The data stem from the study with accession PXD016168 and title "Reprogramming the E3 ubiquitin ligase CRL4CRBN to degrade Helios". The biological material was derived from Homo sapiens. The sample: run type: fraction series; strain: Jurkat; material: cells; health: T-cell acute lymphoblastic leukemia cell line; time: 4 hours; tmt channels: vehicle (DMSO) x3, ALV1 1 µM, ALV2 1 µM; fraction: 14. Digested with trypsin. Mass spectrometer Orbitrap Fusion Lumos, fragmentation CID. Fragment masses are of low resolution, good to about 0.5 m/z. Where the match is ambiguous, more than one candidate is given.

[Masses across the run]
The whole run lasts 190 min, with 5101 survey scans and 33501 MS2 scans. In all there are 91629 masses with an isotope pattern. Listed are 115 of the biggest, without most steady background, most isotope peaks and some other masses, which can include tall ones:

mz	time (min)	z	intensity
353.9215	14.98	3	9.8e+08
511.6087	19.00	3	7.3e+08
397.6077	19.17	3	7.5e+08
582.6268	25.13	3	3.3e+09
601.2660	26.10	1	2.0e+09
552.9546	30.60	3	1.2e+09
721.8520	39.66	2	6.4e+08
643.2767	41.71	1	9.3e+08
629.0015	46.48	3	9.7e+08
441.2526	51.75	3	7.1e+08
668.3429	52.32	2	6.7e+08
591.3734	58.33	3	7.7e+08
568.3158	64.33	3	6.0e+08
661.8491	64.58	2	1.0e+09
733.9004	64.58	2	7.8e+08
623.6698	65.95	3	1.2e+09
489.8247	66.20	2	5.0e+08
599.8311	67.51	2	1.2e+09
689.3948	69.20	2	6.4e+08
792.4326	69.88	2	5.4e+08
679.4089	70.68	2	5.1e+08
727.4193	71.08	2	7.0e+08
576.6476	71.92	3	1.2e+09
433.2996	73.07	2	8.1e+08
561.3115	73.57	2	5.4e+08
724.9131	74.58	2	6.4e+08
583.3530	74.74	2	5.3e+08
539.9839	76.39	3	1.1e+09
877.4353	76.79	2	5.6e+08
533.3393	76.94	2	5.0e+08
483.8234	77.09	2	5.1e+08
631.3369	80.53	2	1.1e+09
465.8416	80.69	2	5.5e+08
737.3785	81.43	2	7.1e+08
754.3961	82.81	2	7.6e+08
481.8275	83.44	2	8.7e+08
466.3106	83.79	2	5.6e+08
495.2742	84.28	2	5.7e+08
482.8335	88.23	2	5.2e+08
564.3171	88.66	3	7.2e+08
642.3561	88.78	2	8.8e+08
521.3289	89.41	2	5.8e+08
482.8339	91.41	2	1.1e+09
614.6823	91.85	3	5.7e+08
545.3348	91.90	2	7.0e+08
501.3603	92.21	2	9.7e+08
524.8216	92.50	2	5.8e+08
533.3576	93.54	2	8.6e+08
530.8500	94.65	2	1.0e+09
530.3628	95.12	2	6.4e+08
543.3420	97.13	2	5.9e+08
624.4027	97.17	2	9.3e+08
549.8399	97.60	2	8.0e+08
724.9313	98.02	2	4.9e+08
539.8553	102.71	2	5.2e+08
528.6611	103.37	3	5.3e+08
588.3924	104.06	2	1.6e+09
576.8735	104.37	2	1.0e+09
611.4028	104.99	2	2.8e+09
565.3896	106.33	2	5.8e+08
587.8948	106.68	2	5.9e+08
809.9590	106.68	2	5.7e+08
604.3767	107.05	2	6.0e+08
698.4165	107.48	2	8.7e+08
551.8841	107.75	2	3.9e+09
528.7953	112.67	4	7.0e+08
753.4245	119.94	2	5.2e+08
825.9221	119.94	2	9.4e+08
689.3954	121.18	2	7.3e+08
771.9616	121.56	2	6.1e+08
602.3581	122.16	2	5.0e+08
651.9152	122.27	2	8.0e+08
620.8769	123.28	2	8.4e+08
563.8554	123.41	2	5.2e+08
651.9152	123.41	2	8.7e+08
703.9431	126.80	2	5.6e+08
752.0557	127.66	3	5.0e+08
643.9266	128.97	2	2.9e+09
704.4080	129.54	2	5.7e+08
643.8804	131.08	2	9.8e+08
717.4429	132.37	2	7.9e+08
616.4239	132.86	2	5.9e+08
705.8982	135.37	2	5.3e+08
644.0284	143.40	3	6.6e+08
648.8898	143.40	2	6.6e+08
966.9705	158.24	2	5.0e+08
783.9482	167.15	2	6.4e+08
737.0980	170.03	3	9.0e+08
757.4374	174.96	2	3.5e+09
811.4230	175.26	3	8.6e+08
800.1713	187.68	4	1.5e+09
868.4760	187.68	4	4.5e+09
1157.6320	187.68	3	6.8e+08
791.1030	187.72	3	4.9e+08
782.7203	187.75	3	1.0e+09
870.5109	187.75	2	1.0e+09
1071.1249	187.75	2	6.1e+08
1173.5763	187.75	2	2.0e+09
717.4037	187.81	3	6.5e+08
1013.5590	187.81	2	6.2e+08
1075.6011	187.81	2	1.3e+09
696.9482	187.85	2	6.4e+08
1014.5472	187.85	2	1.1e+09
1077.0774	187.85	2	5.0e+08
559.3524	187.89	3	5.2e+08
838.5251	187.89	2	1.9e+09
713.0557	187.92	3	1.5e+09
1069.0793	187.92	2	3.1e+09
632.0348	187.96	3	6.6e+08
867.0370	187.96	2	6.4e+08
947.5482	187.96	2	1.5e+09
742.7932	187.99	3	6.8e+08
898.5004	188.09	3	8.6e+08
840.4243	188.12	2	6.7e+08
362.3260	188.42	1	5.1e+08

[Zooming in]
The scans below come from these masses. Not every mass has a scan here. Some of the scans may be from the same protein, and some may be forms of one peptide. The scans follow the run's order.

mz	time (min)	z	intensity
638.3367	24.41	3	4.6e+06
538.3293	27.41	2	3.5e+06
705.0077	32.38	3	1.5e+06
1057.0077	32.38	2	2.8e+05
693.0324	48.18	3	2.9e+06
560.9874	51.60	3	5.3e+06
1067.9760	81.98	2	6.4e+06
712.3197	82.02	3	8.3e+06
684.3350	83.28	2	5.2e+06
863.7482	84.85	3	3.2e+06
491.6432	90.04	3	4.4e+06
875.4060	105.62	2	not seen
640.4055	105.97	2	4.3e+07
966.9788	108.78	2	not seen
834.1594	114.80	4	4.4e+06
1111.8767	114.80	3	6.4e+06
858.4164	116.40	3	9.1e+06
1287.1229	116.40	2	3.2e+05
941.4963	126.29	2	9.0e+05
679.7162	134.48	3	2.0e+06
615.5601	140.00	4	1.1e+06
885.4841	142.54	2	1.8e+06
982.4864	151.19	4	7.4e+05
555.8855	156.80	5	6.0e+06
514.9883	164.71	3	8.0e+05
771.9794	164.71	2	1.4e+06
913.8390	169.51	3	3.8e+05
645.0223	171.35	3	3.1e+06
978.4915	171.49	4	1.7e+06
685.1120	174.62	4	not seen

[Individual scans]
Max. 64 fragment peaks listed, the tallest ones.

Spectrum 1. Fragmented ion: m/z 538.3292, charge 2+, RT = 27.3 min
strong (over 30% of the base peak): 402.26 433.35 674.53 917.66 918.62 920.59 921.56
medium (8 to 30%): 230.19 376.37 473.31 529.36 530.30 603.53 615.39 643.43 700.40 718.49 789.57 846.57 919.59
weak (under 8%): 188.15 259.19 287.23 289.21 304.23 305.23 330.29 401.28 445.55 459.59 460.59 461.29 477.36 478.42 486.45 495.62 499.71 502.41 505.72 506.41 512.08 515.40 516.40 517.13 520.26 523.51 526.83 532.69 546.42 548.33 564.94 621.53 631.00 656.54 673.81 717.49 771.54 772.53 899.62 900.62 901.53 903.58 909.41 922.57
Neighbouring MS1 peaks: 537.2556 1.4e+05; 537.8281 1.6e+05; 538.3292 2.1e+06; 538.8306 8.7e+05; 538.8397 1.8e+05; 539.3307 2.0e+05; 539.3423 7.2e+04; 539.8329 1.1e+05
Match: (tmt)-GDAGLGK(tmt) (secure)
Fragment matches: y5 = 674.53, b2 = 402.26, y2 = 433.35, y4 = 603.53, b5 = 643.43, b3 = 473.31, y1 = 376.37, b6 = 700.40, a5 = 615.39, y6 = 789.57, y3 = 546.42, b1 = 287.23, y6-H2O = 771.54, a4 = 502.41, a1 = 259.19

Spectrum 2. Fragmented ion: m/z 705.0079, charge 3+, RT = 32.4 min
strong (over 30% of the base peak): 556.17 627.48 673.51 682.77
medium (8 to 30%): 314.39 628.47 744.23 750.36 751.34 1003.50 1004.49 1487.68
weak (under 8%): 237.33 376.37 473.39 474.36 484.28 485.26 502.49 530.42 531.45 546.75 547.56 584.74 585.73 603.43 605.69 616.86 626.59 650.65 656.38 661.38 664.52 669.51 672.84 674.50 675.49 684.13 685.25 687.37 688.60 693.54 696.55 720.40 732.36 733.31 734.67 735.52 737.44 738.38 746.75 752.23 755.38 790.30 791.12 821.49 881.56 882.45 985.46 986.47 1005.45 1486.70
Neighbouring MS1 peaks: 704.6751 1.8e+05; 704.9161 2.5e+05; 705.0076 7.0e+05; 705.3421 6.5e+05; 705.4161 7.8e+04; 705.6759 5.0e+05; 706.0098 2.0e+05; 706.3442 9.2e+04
Match: M(ox)EEESGAPGVPSGNGAPGPK(tmt) (secure)
Fragment matches: y10 2+ = 556.17, y13 2+ = 682.77, y13-H2O 2+ = 673.51, y4 = 627.48, b7 = 750.36, b10 = 1003.50, y4 2+ = 314.39, b16 2+ = 744.23, b7 isotope = 751.34, y4 isotope = 628.47, b7-H2O = 732.36, b16 = 1486.70, y2 = 473.39, y3 = 530.42, b7-H2O isotope = 733.31, y1 = 376.37, y2 isotope = 474.36, y3 isotope = 531.45

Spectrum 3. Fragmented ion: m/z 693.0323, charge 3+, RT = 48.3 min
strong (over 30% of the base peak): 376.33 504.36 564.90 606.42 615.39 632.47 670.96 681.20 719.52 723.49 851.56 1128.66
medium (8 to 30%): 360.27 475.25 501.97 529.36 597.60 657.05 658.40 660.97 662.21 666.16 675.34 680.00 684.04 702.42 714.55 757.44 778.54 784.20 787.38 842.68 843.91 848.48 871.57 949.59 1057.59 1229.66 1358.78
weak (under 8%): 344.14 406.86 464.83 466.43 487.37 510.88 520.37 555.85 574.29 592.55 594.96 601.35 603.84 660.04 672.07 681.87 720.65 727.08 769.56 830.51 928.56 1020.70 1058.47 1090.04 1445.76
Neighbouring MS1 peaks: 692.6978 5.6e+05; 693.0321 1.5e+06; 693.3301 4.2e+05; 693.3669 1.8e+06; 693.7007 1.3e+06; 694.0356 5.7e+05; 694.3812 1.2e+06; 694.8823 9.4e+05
Match: (tmt)-LGEEVNGEATESQQK(tmt) (secure)
Fragment matches: b11-H2O 2+ = 670.96, y2 = 504.36, y1 = 376.33, b14 2+ = 851.56, y4 = 719.52, b10-H2O 2+ = 606.42, b9 2+ = 564.90, b10 2+ = 615.39, b12 2+ = 723.49, b9 = 1128.66, y3 = 632.47, b3 or b8 2+ = 529.36, b8 = 1057.59, b13-H2O 2+ = 778.54, b5 = 757.44, b11 = 1358.78, b14-H2O 2+ = 842.68, b11 2+ = 680.00, y5 = 848.48, y10 2+ = 660.97, b6 = 871.57, b12-H2O 2+ = 714.55, y6 2+ = 475.25, y7-H2O 2+ = 501.97, b10 = 1229.66, b13 2+ = 787.38, y6 = 949.59, b4 = 658.40, y4 2+ = 360.27, y4-NH3 = 702.42, y2-NH3 = 487.37, y4 isotope = 720.65, b8-H2O 2+ = 520.37, y9-H2O 2+ = 594.96, b7 2+ = 464.83, y7 2+ = 510.88, b12 = 1445.76, y7 = 1020.70, b8 isotope = 1058.47, b9-H2O 2+ = 555.85, y9 2+ = 603.84, b7 = 928.56

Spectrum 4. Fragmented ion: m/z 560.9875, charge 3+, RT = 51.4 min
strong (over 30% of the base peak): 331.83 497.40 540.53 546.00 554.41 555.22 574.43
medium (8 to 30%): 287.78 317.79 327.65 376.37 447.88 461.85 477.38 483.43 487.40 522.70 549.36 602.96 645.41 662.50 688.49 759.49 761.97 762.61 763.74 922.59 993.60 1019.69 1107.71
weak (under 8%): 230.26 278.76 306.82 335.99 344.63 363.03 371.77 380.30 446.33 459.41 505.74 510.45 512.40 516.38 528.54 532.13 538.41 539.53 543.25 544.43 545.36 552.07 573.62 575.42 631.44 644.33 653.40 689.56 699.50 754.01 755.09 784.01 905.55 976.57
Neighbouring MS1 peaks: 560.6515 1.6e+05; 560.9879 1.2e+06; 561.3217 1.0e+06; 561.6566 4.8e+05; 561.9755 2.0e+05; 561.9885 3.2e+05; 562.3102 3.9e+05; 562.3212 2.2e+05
Match: (tmt)-RFEPYANPTK(tmt) (secure)
Fragment matches: y3 = 574.43, precursor-H2O 3+ = 555.22, b7 2+ = 554.41, b6 2+ = 497.40, b3 2+ = 331.83, y2 = 477.38, y3 2+ = 287.78, y1 = 376.37, y6 2+ or b5 2+ = 461.85, y4 = 688.49, b7 = 1107.71, b6 = 993.60, y7 = 1019.69, b3 = 662.50, b3-NH3 = 645.41, b8 2+ = 602.96, y6 or b5 = 922.59, y5 or b4 = 759.49, y3 isotope = 575.42, b7-H2O 2+ = 545.36, b9 2+ = 653.40, y7 2+ = 510.45, y2-H2O = 459.41, b2-NH3 = 516.38, b6-NH3 = 976.57, y4 isotope = 689.56

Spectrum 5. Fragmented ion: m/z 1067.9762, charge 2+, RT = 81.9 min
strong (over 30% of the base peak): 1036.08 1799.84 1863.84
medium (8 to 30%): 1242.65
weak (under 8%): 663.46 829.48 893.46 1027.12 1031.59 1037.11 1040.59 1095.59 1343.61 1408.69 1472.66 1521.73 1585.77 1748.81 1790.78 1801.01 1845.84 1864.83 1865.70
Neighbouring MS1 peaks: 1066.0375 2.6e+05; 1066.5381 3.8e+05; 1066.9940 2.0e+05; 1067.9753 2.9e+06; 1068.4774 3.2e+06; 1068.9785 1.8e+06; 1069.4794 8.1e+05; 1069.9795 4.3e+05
Match: (tmt)-DASM(ox)QDSDTFEIYDPR (secure)
Fragment matches: b14 = 1863.84, y10 = 1242.65, b6 = 893.46, y8 = 1040.59, b8 = 1095.59, b14 isotope = 1864.83, b14-H2O = 1845.84, b11 = 1472.66, b12 = 1585.77, b13 = 1748.81, y15 = 1790.78, y5 = 663.46, b10 = 1343.61

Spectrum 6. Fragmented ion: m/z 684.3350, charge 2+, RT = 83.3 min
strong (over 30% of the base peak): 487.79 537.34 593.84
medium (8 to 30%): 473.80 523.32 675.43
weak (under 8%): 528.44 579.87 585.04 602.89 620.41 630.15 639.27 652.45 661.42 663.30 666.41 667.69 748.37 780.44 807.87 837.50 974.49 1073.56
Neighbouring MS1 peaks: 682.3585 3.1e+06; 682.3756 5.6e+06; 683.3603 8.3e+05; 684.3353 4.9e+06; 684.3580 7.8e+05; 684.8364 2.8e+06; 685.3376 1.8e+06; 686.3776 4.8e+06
Match: (tmt)-FNEC(cam)GHVLY (secure)
Fragment matches: b7 2+ = 537.34, b8 2+ = 593.84, b6 2+ = 487.79, precursor-H2O 2+ = 675.43, b5 = 837.50, b3 = 620.41, b4 = 780.44, b7 = 1073.56

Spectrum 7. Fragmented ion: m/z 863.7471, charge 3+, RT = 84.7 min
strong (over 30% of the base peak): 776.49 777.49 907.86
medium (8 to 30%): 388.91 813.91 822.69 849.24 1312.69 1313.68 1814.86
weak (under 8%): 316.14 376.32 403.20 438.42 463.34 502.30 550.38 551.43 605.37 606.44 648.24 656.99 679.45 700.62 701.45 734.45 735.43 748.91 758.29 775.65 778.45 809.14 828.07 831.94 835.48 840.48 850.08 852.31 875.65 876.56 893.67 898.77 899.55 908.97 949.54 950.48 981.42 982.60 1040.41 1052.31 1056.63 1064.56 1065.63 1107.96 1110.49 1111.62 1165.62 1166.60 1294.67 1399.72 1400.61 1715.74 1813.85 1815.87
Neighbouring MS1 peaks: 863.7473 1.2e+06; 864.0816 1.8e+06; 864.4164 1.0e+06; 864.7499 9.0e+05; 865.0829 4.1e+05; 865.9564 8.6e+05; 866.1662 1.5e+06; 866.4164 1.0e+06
Match: (tmt)-M(ox)DIETNDTFSDEAVPESSK(tmt) (secure)
Fragment matches: y5 = 776.49, b14 2+ = 907.86, y5 isotope = 777.49, b12 2+ = 822.69, b9 = 1312.69, b13-H2O 2+ = 849.24, y5 2+ = 388.91, b9 isotope = 1313.68, b4 = 734.45, b3 = 605.37, b14 = 1813.85, b7 = 1064.56, y3 = 550.38, y6 = 875.65, b6 = 949.54, b8 = 1165.62, b3 isotope = 606.44, b9-H2O = 1294.67, y1 = 376.32, b10 = 1399.72, b5 = 835.48, b7 isotope = 1065.63, b10 isotope = 1400.61, y4 = 679.45, b4 isotope = 735.43, b6 isotope = 950.48, y3 isotope = 551.43, y2 = 463.34

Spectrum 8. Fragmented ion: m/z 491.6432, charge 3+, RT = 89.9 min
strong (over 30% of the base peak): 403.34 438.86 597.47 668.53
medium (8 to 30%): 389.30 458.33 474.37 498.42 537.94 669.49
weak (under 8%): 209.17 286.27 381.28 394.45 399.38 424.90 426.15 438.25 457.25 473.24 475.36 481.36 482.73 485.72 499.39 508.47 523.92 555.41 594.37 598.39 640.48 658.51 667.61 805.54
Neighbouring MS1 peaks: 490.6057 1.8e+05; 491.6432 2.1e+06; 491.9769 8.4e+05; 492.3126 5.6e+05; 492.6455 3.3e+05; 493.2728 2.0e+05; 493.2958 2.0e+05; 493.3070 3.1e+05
Match: unassigned

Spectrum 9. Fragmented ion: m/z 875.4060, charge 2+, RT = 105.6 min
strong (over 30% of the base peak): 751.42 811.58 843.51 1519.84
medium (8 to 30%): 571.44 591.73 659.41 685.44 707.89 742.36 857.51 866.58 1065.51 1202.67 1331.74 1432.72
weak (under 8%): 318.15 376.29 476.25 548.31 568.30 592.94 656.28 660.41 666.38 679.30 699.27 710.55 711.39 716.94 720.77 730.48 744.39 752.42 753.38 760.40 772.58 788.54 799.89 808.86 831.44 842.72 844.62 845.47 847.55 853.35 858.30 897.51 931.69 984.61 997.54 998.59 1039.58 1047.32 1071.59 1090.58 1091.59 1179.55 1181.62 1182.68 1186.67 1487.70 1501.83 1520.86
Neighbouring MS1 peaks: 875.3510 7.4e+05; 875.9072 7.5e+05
Match: (tmt)-DILNPDSSMETSPD (secure)
Fragment matches: b12 = 1519.84, b4 = 685.44, b11 = 1432.72, y10 = 1065.51, b10 = 1331.74, b9 = 1202.67, precursor-H2O 2+ = 866.58, b3 = 571.44, y11 = 1179.55, y3 = 318.15, b7 = 984.61, b12-H2O = 1501.83, b8 = 1071.59, y8 = 853.35, y5 = 548.31, b12 isotope = 1520.86, b6 = 897.51, y6 = 679.30

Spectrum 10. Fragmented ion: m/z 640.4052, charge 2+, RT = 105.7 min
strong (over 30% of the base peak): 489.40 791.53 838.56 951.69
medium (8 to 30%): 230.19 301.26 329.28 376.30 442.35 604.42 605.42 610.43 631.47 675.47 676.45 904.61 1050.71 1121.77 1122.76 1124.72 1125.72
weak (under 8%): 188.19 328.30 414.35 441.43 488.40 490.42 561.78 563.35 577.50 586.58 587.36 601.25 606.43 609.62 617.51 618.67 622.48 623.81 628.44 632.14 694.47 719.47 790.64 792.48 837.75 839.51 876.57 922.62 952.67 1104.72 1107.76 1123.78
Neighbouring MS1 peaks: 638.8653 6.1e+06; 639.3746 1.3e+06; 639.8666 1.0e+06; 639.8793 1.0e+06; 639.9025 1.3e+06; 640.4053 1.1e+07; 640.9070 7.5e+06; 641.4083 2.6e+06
Match: (tmt)-VLYADIK(tmt) (secure)
Fragment matches: b5 = 791.53, y2 = 489.40, y6 = 951.69, y5 = 838.56, b1 = 329.28, b2 = 442.35, y4 = 675.47, b3 = 605.42, y3 = 604.42, y1 = 376.30, a1 = 301.26, b6 = 904.61, precursor-H2O 2+ = 631.47, b5 isotope = 792.48, a3 = 577.50, a2 = 414.35, y6 isotope = 952.67, y2 isotope = 490.42, y5 isotope = 839.51, b3 isotope = 606.43

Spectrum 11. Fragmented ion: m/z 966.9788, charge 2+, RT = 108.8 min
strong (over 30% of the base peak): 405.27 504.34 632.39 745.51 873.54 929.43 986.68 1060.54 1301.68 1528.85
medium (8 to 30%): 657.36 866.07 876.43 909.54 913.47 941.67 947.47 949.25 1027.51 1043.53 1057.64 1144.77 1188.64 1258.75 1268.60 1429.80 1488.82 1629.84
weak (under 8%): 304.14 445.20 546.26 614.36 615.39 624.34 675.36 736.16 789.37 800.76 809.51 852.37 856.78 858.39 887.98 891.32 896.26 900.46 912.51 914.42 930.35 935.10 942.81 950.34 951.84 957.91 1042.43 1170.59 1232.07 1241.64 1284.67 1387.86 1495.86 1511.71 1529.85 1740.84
Match: none found

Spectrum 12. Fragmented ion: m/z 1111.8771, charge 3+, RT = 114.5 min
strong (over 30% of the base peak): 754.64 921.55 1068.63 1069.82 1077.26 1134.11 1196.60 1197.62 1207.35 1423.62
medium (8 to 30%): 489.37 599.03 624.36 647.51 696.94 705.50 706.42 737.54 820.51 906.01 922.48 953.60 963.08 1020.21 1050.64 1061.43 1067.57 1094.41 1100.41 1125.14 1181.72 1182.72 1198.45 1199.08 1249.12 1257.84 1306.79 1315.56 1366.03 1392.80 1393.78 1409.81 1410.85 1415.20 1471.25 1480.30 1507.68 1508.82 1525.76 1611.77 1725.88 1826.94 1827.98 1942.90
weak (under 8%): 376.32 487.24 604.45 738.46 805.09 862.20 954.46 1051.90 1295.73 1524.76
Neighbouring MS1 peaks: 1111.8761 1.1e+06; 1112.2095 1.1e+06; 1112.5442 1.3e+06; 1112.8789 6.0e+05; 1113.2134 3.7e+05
Match: (tmt)-EQHLSENEPVDTNSDNNLFTDTDLK(tmt) (secure)
Fragment matches: y17 2+ = 1069.82, y7 = 1068.63, b8 = 1196.60, y6 = 921.55, b19 2+ = 1207.35, b8 isotope = 1197.62, b23 2+ = 1423.62, b17 2+ = 1077.26, b11 2+ = 754.64, b21 2+ = 1315.56, y6 isotope = 922.48, y4 = 705.50, y5 = 820.51, b7 = 1067.57, b10 or y10-NH3 = 1392.80, b8 2+ = 599.03, b4 = 737.54, b11 isotope = 1508.82, y2 = 489.37, b11 = 1507.68, y10 isotope = 1410.85, y10 = 1409.81, y8 = 1181.72, b20 2+ = 1257.84, b16 2+ = 1020.21, b6 = 953.60, b3 = 624.36, y14 = 1826.94, b10 2+ = 696.94, y8 isotope = 1182.72, y4 isotope = 706.42, y12 = 1611.77, b22 2+ = 1366.03, y13 = 1725.88, y14 isotope = 1827.98, b9 2+ = 647.51, y11 isotope = 1525.76, y7-H2O or b7-NH3 = 1050.64, b4 isotope = 738.46, b13 2+ = 862.20, b6 isotope = 954.46, y1 = 376.32, b12 2+ = 805.09, b2 = 487.24, y3 = 604.45, y11 = 1524.76, y9 = 1295.73

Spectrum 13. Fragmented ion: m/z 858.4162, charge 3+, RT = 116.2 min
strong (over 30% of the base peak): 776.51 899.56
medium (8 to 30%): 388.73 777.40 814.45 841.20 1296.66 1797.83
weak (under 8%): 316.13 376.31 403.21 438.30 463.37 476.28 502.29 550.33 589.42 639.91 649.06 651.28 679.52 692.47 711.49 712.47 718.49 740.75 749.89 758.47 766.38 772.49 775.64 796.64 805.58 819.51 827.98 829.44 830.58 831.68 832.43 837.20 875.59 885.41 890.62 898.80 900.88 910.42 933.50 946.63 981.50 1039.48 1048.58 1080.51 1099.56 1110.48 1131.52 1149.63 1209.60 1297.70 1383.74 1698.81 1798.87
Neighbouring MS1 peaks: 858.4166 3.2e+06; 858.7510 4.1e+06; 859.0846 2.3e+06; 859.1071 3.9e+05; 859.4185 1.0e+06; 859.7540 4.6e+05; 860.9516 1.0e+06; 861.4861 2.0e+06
Compared with scan 7, the neutral mass is about 15.99 Da lighter. The peaks in common include scan 7's y1, y2, y3, y5, y5 2+ and y6. Moved by the same mass: that scan's b3 to 589.42, b4 to 718.49, b5 to 819.51, b6 to 933.50, b7 to 1048.58.
Match: (tmt)-MDIETNDTFSDEAVPESSK(tmt) (secure)
Fragment matches: y5 = 776.51, b14 2+ = 899.56, b12 2+ = 814.45, b13-H2O 2+ = 841.20, b9 = 1296.66, b14 = 1797.83, y5 2+ = 388.73, y5 isotope = 777.40, b12-H2O 2+ = 805.58, b4 = 718.49, y6 = 875.59, y3 = 550.33, b3 = 589.42, b8 = 1149.63, b14-H2O 2+ = 890.62, b6 = 933.50, b7 = 1048.58, b10 = 1383.74, y1 = 376.31, b11 2+ = 749.89, b9 2+ = 649.06, b5 = 819.51, b14 isotope = 1798.87, b9 isotope = 1297.70, y2 = 463.37, b13 = 1698.81, y7 = 946.63, b2 = 476.28

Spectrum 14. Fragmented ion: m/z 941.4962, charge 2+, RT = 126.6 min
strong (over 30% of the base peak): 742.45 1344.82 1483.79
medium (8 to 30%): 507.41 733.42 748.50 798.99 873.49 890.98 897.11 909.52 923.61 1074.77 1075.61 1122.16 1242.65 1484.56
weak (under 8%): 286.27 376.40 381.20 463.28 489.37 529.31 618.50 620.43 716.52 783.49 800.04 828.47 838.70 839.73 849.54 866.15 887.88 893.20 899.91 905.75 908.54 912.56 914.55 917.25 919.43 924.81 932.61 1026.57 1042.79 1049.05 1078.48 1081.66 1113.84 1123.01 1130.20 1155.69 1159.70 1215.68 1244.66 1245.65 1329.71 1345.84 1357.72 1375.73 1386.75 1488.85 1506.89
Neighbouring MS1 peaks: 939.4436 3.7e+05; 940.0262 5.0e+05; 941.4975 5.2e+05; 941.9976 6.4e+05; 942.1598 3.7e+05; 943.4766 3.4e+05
Match: ALTLPGSSENEYIMK(tmt) (secure)
Fragment matches: y11 2+ = 742.45, y11 = 1483.79, y14-H2O 2+ = 897.11, y12 2+ = 798.99, y8 = 1242.65, y2 = 507.41, y11-H2O 2+ = 733.42, y6 = 1026.57, b4-H2O = 381.20, y7 = 1155.69, y4 = 783.49, y1 = 376.40, y13 2+ = 849.54, precursor-H2O 2+ = 932.61, y9 = 1329.71, y3 = 620.43, b14-H2O = 1488.85, a9 = 828.47, y10 = 1386.75, b14 = 1506.89, b13 = 1375.73, b13-H2O = 1357.72, y2-H2O = 489.37, b3 = 286.27, b12-H2O = 1244.66, y5 = 912.56, b11-H2O = 1081.66

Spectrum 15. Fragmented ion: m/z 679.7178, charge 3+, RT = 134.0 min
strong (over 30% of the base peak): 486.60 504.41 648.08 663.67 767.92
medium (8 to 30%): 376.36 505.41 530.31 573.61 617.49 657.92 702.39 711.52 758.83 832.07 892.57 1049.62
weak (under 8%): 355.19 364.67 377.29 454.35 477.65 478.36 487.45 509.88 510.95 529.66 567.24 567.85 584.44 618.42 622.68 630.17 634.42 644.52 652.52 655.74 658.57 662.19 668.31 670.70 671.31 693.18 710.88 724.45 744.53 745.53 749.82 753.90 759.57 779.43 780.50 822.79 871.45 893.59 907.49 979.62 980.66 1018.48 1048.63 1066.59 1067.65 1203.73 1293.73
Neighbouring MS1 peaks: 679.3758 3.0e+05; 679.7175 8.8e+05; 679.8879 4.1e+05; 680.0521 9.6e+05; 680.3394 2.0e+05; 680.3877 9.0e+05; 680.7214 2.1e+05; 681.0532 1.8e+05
Match: ANIVHLMLSSPEQIQK(tmt) (secure)
Fragment matches: y2 = 504.41, y6 2+ = 486.60, y1 = 376.36, y2 isotope = 505.41, b14-H2O 2+ or b14-NH3 2+ = 758.83, y7 2+ = 530.31, y3 = 617.49, y8 2+ or b11-H2O 2+ = 573.61, b8 = 892.57, b10-NH3 = 1049.62, y3 isotope = 618.42, b10-H2O = 1048.63, b9 = 979.62, y4 = 745.53, b13 2+ = 710.88, y1 isotope = 377.29, b7 = 779.43, b10 = 1066.59

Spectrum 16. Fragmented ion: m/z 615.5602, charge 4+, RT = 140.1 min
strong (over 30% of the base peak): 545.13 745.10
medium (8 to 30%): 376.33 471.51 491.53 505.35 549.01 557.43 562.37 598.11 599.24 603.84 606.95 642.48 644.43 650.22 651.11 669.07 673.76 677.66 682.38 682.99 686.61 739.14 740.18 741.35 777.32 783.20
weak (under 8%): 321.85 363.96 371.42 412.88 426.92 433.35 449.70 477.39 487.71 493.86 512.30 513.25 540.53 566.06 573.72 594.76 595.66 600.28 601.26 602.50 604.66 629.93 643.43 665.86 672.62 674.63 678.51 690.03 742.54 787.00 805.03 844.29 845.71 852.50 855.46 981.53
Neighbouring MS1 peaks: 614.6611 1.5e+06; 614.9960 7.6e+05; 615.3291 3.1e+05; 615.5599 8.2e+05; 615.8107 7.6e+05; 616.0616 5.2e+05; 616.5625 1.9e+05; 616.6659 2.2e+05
Match: LNFHPDQEDQFFSLVHEK(tmt) (secure)
Fragment matches: y7 2+ = 545.13, y16 3+ = 745.10, b9 2+ = 549.01, y6 2+ = 471.51, y10 2+ = 740.18, y14 3+ = 650.22, b11 2+ = 686.61, y1 = 376.33, y3 = 642.48, y9 2+ = 682.38, b10-H2O 2+ = 603.84, b8 2+ = 491.53, y2 = 505.35, b4 = 512.30, b7 = 852.50, y3 isotope = 643.43, b8 = 981.53

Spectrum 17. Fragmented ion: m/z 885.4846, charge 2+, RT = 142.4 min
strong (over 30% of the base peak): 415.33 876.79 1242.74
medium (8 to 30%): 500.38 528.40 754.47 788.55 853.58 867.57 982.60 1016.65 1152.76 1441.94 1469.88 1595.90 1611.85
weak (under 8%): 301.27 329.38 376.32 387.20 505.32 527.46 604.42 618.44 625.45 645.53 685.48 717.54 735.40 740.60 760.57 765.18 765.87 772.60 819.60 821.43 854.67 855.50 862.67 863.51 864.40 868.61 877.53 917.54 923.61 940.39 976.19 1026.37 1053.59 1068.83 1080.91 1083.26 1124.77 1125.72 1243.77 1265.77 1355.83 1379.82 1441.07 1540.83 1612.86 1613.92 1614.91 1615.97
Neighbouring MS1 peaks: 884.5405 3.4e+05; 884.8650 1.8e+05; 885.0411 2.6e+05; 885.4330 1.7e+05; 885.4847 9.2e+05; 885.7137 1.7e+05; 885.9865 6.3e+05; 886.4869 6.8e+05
Match: (tmt)-ANIPEVEAVLNTDR (secure)
Fragment matches: y11 = 1242.74, precursor-H2O 2+ = 876.79, b2 = 415.33, b3 = 528.40, a3 = 500.38, b13 = 1595.90, b5 = 754.47, b9 = 1152.76, y7 = 788.55, b7 = 982.60, b6 = 853.58, y13 = 1469.88, y9 = 1016.65, b8 = 1053.59, y12 = 1355.83, y11 isotope = 1243.77, b1 = 301.27, y8 = 917.54, b10 = 1265.77, b6 isotope = 854.67, y5 = 618.44, a9 = 1124.77, y4 = 505.32, b11 = 1379.82, b4 = 625.45, y6 = 717.54

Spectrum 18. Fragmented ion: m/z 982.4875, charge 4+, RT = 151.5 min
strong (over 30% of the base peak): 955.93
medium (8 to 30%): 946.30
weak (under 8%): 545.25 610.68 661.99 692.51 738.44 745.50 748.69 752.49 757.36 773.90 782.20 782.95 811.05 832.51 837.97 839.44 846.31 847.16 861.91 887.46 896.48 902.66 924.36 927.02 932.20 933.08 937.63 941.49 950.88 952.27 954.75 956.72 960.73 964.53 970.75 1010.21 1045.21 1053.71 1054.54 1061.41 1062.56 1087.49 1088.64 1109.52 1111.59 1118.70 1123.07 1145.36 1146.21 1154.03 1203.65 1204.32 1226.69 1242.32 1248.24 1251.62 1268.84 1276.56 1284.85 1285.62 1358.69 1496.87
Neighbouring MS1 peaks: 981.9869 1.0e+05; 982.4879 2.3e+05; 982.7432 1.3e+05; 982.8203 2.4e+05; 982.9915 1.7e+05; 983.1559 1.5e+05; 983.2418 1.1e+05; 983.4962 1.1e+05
Match: (tmt)-LM(ox)PSAPVNTTTYVADTESEQADTWDLSERPK(tmt) (secure)
Fragment matches: y14 2+ = 946.30, y18 2+ = 1154.03, b16 2+ = 954.75, y13 2+ = 902.66, b18-H2O 2+ = 1053.71, y11 2+ = 773.90, b21 2+ = 1226.69

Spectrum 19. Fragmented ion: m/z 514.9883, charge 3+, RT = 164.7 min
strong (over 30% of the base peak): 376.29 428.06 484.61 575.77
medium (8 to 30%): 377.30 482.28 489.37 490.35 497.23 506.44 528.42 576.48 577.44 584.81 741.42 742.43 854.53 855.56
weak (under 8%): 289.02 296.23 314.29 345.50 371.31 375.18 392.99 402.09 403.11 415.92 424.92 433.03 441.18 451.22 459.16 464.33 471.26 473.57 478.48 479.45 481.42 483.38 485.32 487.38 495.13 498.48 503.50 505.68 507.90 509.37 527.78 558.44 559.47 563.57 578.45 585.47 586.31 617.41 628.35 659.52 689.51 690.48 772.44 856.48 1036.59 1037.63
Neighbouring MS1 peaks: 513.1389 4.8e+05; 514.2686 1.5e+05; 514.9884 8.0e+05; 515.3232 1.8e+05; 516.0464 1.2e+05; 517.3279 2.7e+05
Match: (tmt)-N(deam)ADPILISLK(tmt) (secure)
Fragment matches: b7 2+ = 484.61, y1 = 376.29, b6 2+ = 428.06, y3 = 576.48, b9 2+ = 584.81, y1 isotope = 377.30, y2 = 489.37, b6 = 854.53, b5 = 741.42, y5 2+ = 402.09, b8 2+ = 527.78, y4 = 689.51, b8-NH3 = 1037.63, b5 2+ = 371.31, y3-H2O = 558.44

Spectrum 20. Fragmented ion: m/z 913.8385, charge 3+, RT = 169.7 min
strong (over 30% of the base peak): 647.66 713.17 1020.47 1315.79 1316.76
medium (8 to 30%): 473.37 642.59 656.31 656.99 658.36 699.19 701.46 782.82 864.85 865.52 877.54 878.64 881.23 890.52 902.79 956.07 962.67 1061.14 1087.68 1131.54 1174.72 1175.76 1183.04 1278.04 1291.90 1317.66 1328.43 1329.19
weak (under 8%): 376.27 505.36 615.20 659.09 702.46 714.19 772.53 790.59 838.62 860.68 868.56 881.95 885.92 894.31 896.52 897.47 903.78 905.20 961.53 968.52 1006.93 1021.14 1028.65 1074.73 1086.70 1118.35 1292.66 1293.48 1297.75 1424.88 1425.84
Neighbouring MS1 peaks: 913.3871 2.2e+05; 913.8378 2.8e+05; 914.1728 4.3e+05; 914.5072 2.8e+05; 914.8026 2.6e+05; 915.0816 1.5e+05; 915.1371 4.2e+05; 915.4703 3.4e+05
Match: (tmt)-LTSSATSPISHLPGSLMEPVEK(tmt) (secure)
Fragment matches: b12 2+ = 713.17, y10 = 1315.79, y10 isotope = 1316.76, b11-H2O 2+ = 647.66, b18 2+ = 1020.47, y4 = 701.46, b11 2+ = 656.31, b7 = 877.54, b10 = 1174.72, b16-H2O 2+ = 881.23, y10 2+ = 658.36, b9 = 1087.68, b10 isotope = 1175.76, b21 2+ = 1183.04, b7 isotope = 878.64, b12 = 1424.88, b6 = 790.59, b12 isotope = 1425.84, y6 = 961.53, y4 isotope = 702.46, y7 = 1074.73, b20 2+ = 1118.35, y1 = 376.27, y10-H2O = 1297.75, y2 = 505.36, b6-H2O = 772.53

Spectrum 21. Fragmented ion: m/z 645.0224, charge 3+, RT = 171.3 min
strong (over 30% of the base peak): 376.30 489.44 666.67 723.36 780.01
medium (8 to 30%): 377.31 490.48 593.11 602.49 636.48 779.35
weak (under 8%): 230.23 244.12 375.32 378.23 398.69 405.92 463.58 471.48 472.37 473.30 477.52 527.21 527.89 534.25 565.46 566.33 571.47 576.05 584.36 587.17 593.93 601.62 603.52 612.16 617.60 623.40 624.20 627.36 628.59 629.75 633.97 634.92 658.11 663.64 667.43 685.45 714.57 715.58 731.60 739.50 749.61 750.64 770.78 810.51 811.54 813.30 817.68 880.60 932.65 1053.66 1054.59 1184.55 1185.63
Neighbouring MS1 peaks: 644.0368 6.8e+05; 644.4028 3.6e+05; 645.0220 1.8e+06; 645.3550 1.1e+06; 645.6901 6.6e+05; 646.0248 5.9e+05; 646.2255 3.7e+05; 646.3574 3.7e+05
Match: (tmt)-GTTSYADQMFLLK(tmt) (secure)
Fragment matches: y1 = 376.30, b10 2+ = 666.67, y2 = 489.44, b9 2+ = 593.11, b12 2+ = 779.35, y3 = 602.49, y1 isotope = 377.31, y2 isotope = 490.48, y4 = 749.61, y3 isotope = 603.52, b6 = 810.51, b8 = 1053.66, y4 2+ = 375.32, b6 2+ = 405.92, y5 = 880.60, b6 isotope = 811.54

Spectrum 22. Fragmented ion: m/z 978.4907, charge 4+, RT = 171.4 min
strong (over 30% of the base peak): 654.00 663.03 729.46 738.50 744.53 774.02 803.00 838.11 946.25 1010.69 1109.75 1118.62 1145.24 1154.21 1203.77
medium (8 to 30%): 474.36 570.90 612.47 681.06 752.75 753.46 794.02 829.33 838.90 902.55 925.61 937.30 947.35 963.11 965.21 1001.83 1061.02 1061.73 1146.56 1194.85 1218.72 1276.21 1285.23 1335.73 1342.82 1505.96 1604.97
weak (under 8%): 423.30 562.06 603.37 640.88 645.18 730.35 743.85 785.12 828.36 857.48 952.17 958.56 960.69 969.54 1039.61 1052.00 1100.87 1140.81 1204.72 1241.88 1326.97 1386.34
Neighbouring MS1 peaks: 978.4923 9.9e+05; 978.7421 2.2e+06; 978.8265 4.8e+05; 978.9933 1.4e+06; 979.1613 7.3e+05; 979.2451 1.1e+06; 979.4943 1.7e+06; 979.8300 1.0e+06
Relative to scan 18, the neutral mass is about 15.99 Da lighter. The peaks in common include scan 18's y11 2+, y13 2+ and y18 2+. Shifted by that mass, divided by the ion's charge: scan 18's b21 2+ to 1218.72.
Match: (tmt)-LMPSAPVNTTTYVADTESEQADTWDLSERPK(tmt) (secure)
Fragment matches: y18 2+ = 1154.21, y14 2+ or b16 2+ = 946.25, y17 2+ = 1118.62, y19 2+ = 1203.77, y15 2+ = 1010.69, b5 = 729.46, y12 2+ = 838.11, y18-H2O 2+ = 1145.24, y19 3+ or b13 2+ = 803.00, y11 2+ = 774.02, y10 2+ = 738.50, b12 2+ = 753.46, y13 2+ = 902.55, y20 2+ = 1285.23, b9 2+ = 570.90, y16 2+ = 1061.02, b21 2+ = 1218.72, y21 2+ = 1335.73, y19-H2O 2+ = 1194.85, y3-NH3 = 612.47, b7 = 925.61, b22 2+ or y20-H2O 2+ = 1276.21, b12 = 1505.96, b2 = 474.36, b13 = 1604.97, b11 = 1342.82, y9 2+ = 681.06, y29 3+ = 1146.56, y5-NH3 = 828.36, b5 isotope = 730.35, y22 2+ = 1386.34, y5 2+ = 423.30, b8 = 1039.61, y6 = 958.56, y16-H2O 2+ = 1052.00

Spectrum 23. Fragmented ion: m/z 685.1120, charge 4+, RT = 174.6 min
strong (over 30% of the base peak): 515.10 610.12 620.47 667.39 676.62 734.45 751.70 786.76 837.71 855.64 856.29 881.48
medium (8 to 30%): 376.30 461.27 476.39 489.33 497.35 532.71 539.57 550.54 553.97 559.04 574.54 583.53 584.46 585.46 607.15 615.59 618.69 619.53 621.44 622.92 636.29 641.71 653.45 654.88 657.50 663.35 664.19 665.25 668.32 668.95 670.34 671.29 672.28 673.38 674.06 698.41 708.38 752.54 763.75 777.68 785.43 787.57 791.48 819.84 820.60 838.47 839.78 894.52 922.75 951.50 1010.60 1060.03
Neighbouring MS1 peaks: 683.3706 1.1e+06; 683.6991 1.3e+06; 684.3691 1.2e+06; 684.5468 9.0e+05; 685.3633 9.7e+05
Match: (tmt)-SDIYSVGITAC(cam)ELAN(deam)GHVPFK(tmt) (probable)
Fragment matches: y7 2+ = 515.10, b14 2+ = 855.64, y11 2+ = 751.70, y3 = 620.47, y13 2+ = 837.71, b10-H2O 2+ = 610.12, y5 = 856.29, y12 2+ = 786.76, y1 = 376.30, y3 isotope = 621.44, y15 2+ = 922.75, b6 = 894.52, b7 = 951.50, b13 2+ = 819.84, b4 = 708.38

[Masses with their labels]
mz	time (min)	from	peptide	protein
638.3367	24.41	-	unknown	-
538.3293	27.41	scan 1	(tmt)-GDAGLGK(tmt)	IFI16 (or a close relative)
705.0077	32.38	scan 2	M(ox)EEESGAPGVPSGNGAPGPK(tmt)	HNRNPM
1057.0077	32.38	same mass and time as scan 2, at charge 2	M(ox)EEESGAPGVPSGNGAPGPK(tmt)	HNRNPM
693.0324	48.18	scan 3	(tmt)-LGEEVNGEATESQQK(tmt)	EXD2
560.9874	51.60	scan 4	(tmt)-RFEPYANPTK(tmt)	HNRNPM
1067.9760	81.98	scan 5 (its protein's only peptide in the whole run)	(tmt)-DASM(ox)QDSDTFEIYDPR	CWC27 (rests on one peptide)
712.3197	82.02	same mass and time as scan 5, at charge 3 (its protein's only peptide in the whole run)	(tmt)-DASM(ox)QDSDTFEIYDPR	CWC27 (rests on one peptide)
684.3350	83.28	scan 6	(tmt)-FNEC(cam)GHVLY	HNRNPM
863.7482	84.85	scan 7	(tmt)-M(ox)DIETNDTFSDEAVPESSK(tmt)	NBN
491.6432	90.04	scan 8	unknown	-
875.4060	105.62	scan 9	(tmt)-DILNPDSSMETSPD	IFI16
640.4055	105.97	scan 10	(tmt)-VLYADIK(tmt)	HNRNPM
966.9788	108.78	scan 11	unknown	-
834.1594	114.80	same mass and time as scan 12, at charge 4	(tmt)-EQHLSENEPVDTNSDNNLFTDTDLK(tmt)	NBN
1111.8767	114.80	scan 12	(tmt)-EQHLSENEPVDTNSDNNLFTDTDLK(tmt)	NBN
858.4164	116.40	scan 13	(tmt)-MDIETNDTFSDEAVPESSK(tmt)	NBN
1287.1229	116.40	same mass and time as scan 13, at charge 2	(tmt)-MDIETNDTFSDEAVPESSK(tmt)	NBN
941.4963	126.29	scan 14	ALTLPGSSENEYIMK(tmt)	CSE1L
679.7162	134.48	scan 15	ANIVHLMLSSPEQIQK(tmt)	CSE1L
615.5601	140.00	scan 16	LNFHPDQEDQFFSLVHEK(tmt)	TBRG4
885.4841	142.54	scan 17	(tmt)-ANIPEVEAVLNTDR	TRPC4AP
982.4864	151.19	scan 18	(tmt)-LM(ox)PSAPVNTTTYVADTESEQADTWDLSERPK(tmt)	NBN
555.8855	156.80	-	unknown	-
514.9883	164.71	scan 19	(tmt)-N(deam)ADPILISLK(tmt)	CORO1C
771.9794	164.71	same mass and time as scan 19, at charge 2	(tmt)-N(deam)ADPILISLK(tmt)	CORO1C
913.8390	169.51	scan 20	(tmt)-LTSSATSPISHLPGSLMEPVEK(tmt)	TBRG4
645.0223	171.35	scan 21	(tmt)-GTTSYADQMFLLK(tmt)	TRPC4AP
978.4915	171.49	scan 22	(tmt)-LMPSAPVNTTTYVADTESEQADTWDLSERPK(tmt)	NBN
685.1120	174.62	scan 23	(tmt)-SDIYSVGITAC(cam)ELAN(deam)GHVPFK(tmt)	STRADA

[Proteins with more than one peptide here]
- Scans 1 and 9: 2 peptides of Gamma-interferon-inducible protein 16 (IFI16, Q16666). These scans cover residues 58-64 and 769-782 of its 785 residues. 1 of the peptides could also come from a close relative.
- Scans 2, 4, 6 and 10: 4 peptides of Heterogeneous nuclear ribonucleoprotein M (HNRNPM, P52272). These scans cover residues 18-37, 60-69 and 673-685 of its 730 residues.
- Scans 7, 12, 13, 18 and 22: 3 peptides of Nibrin (NBN, O60934). These scans cover residues 352-382, 505-529 and 595-613 of its 754 residues.
- Scans 14 and 15: 2 peptides of Exportin-2 (CSE1L, P55060). These scans cover residues 94-109 and 560-574 of its 971 residues.
- Scans 16 and 20: 2 peptides of FAST kinase domain-containing protein 4 (TBRG4, Q969Z0). These scans cover residues 39-60 and 379-396 of its 631 residues.
- Scans 17 and 21: 2 peptides of Short transient receptor potential channel 4-associated protein (TRPC4AP, Q8TEL6). These scans cover residues 491-504 and 545-557 of its 797 residues.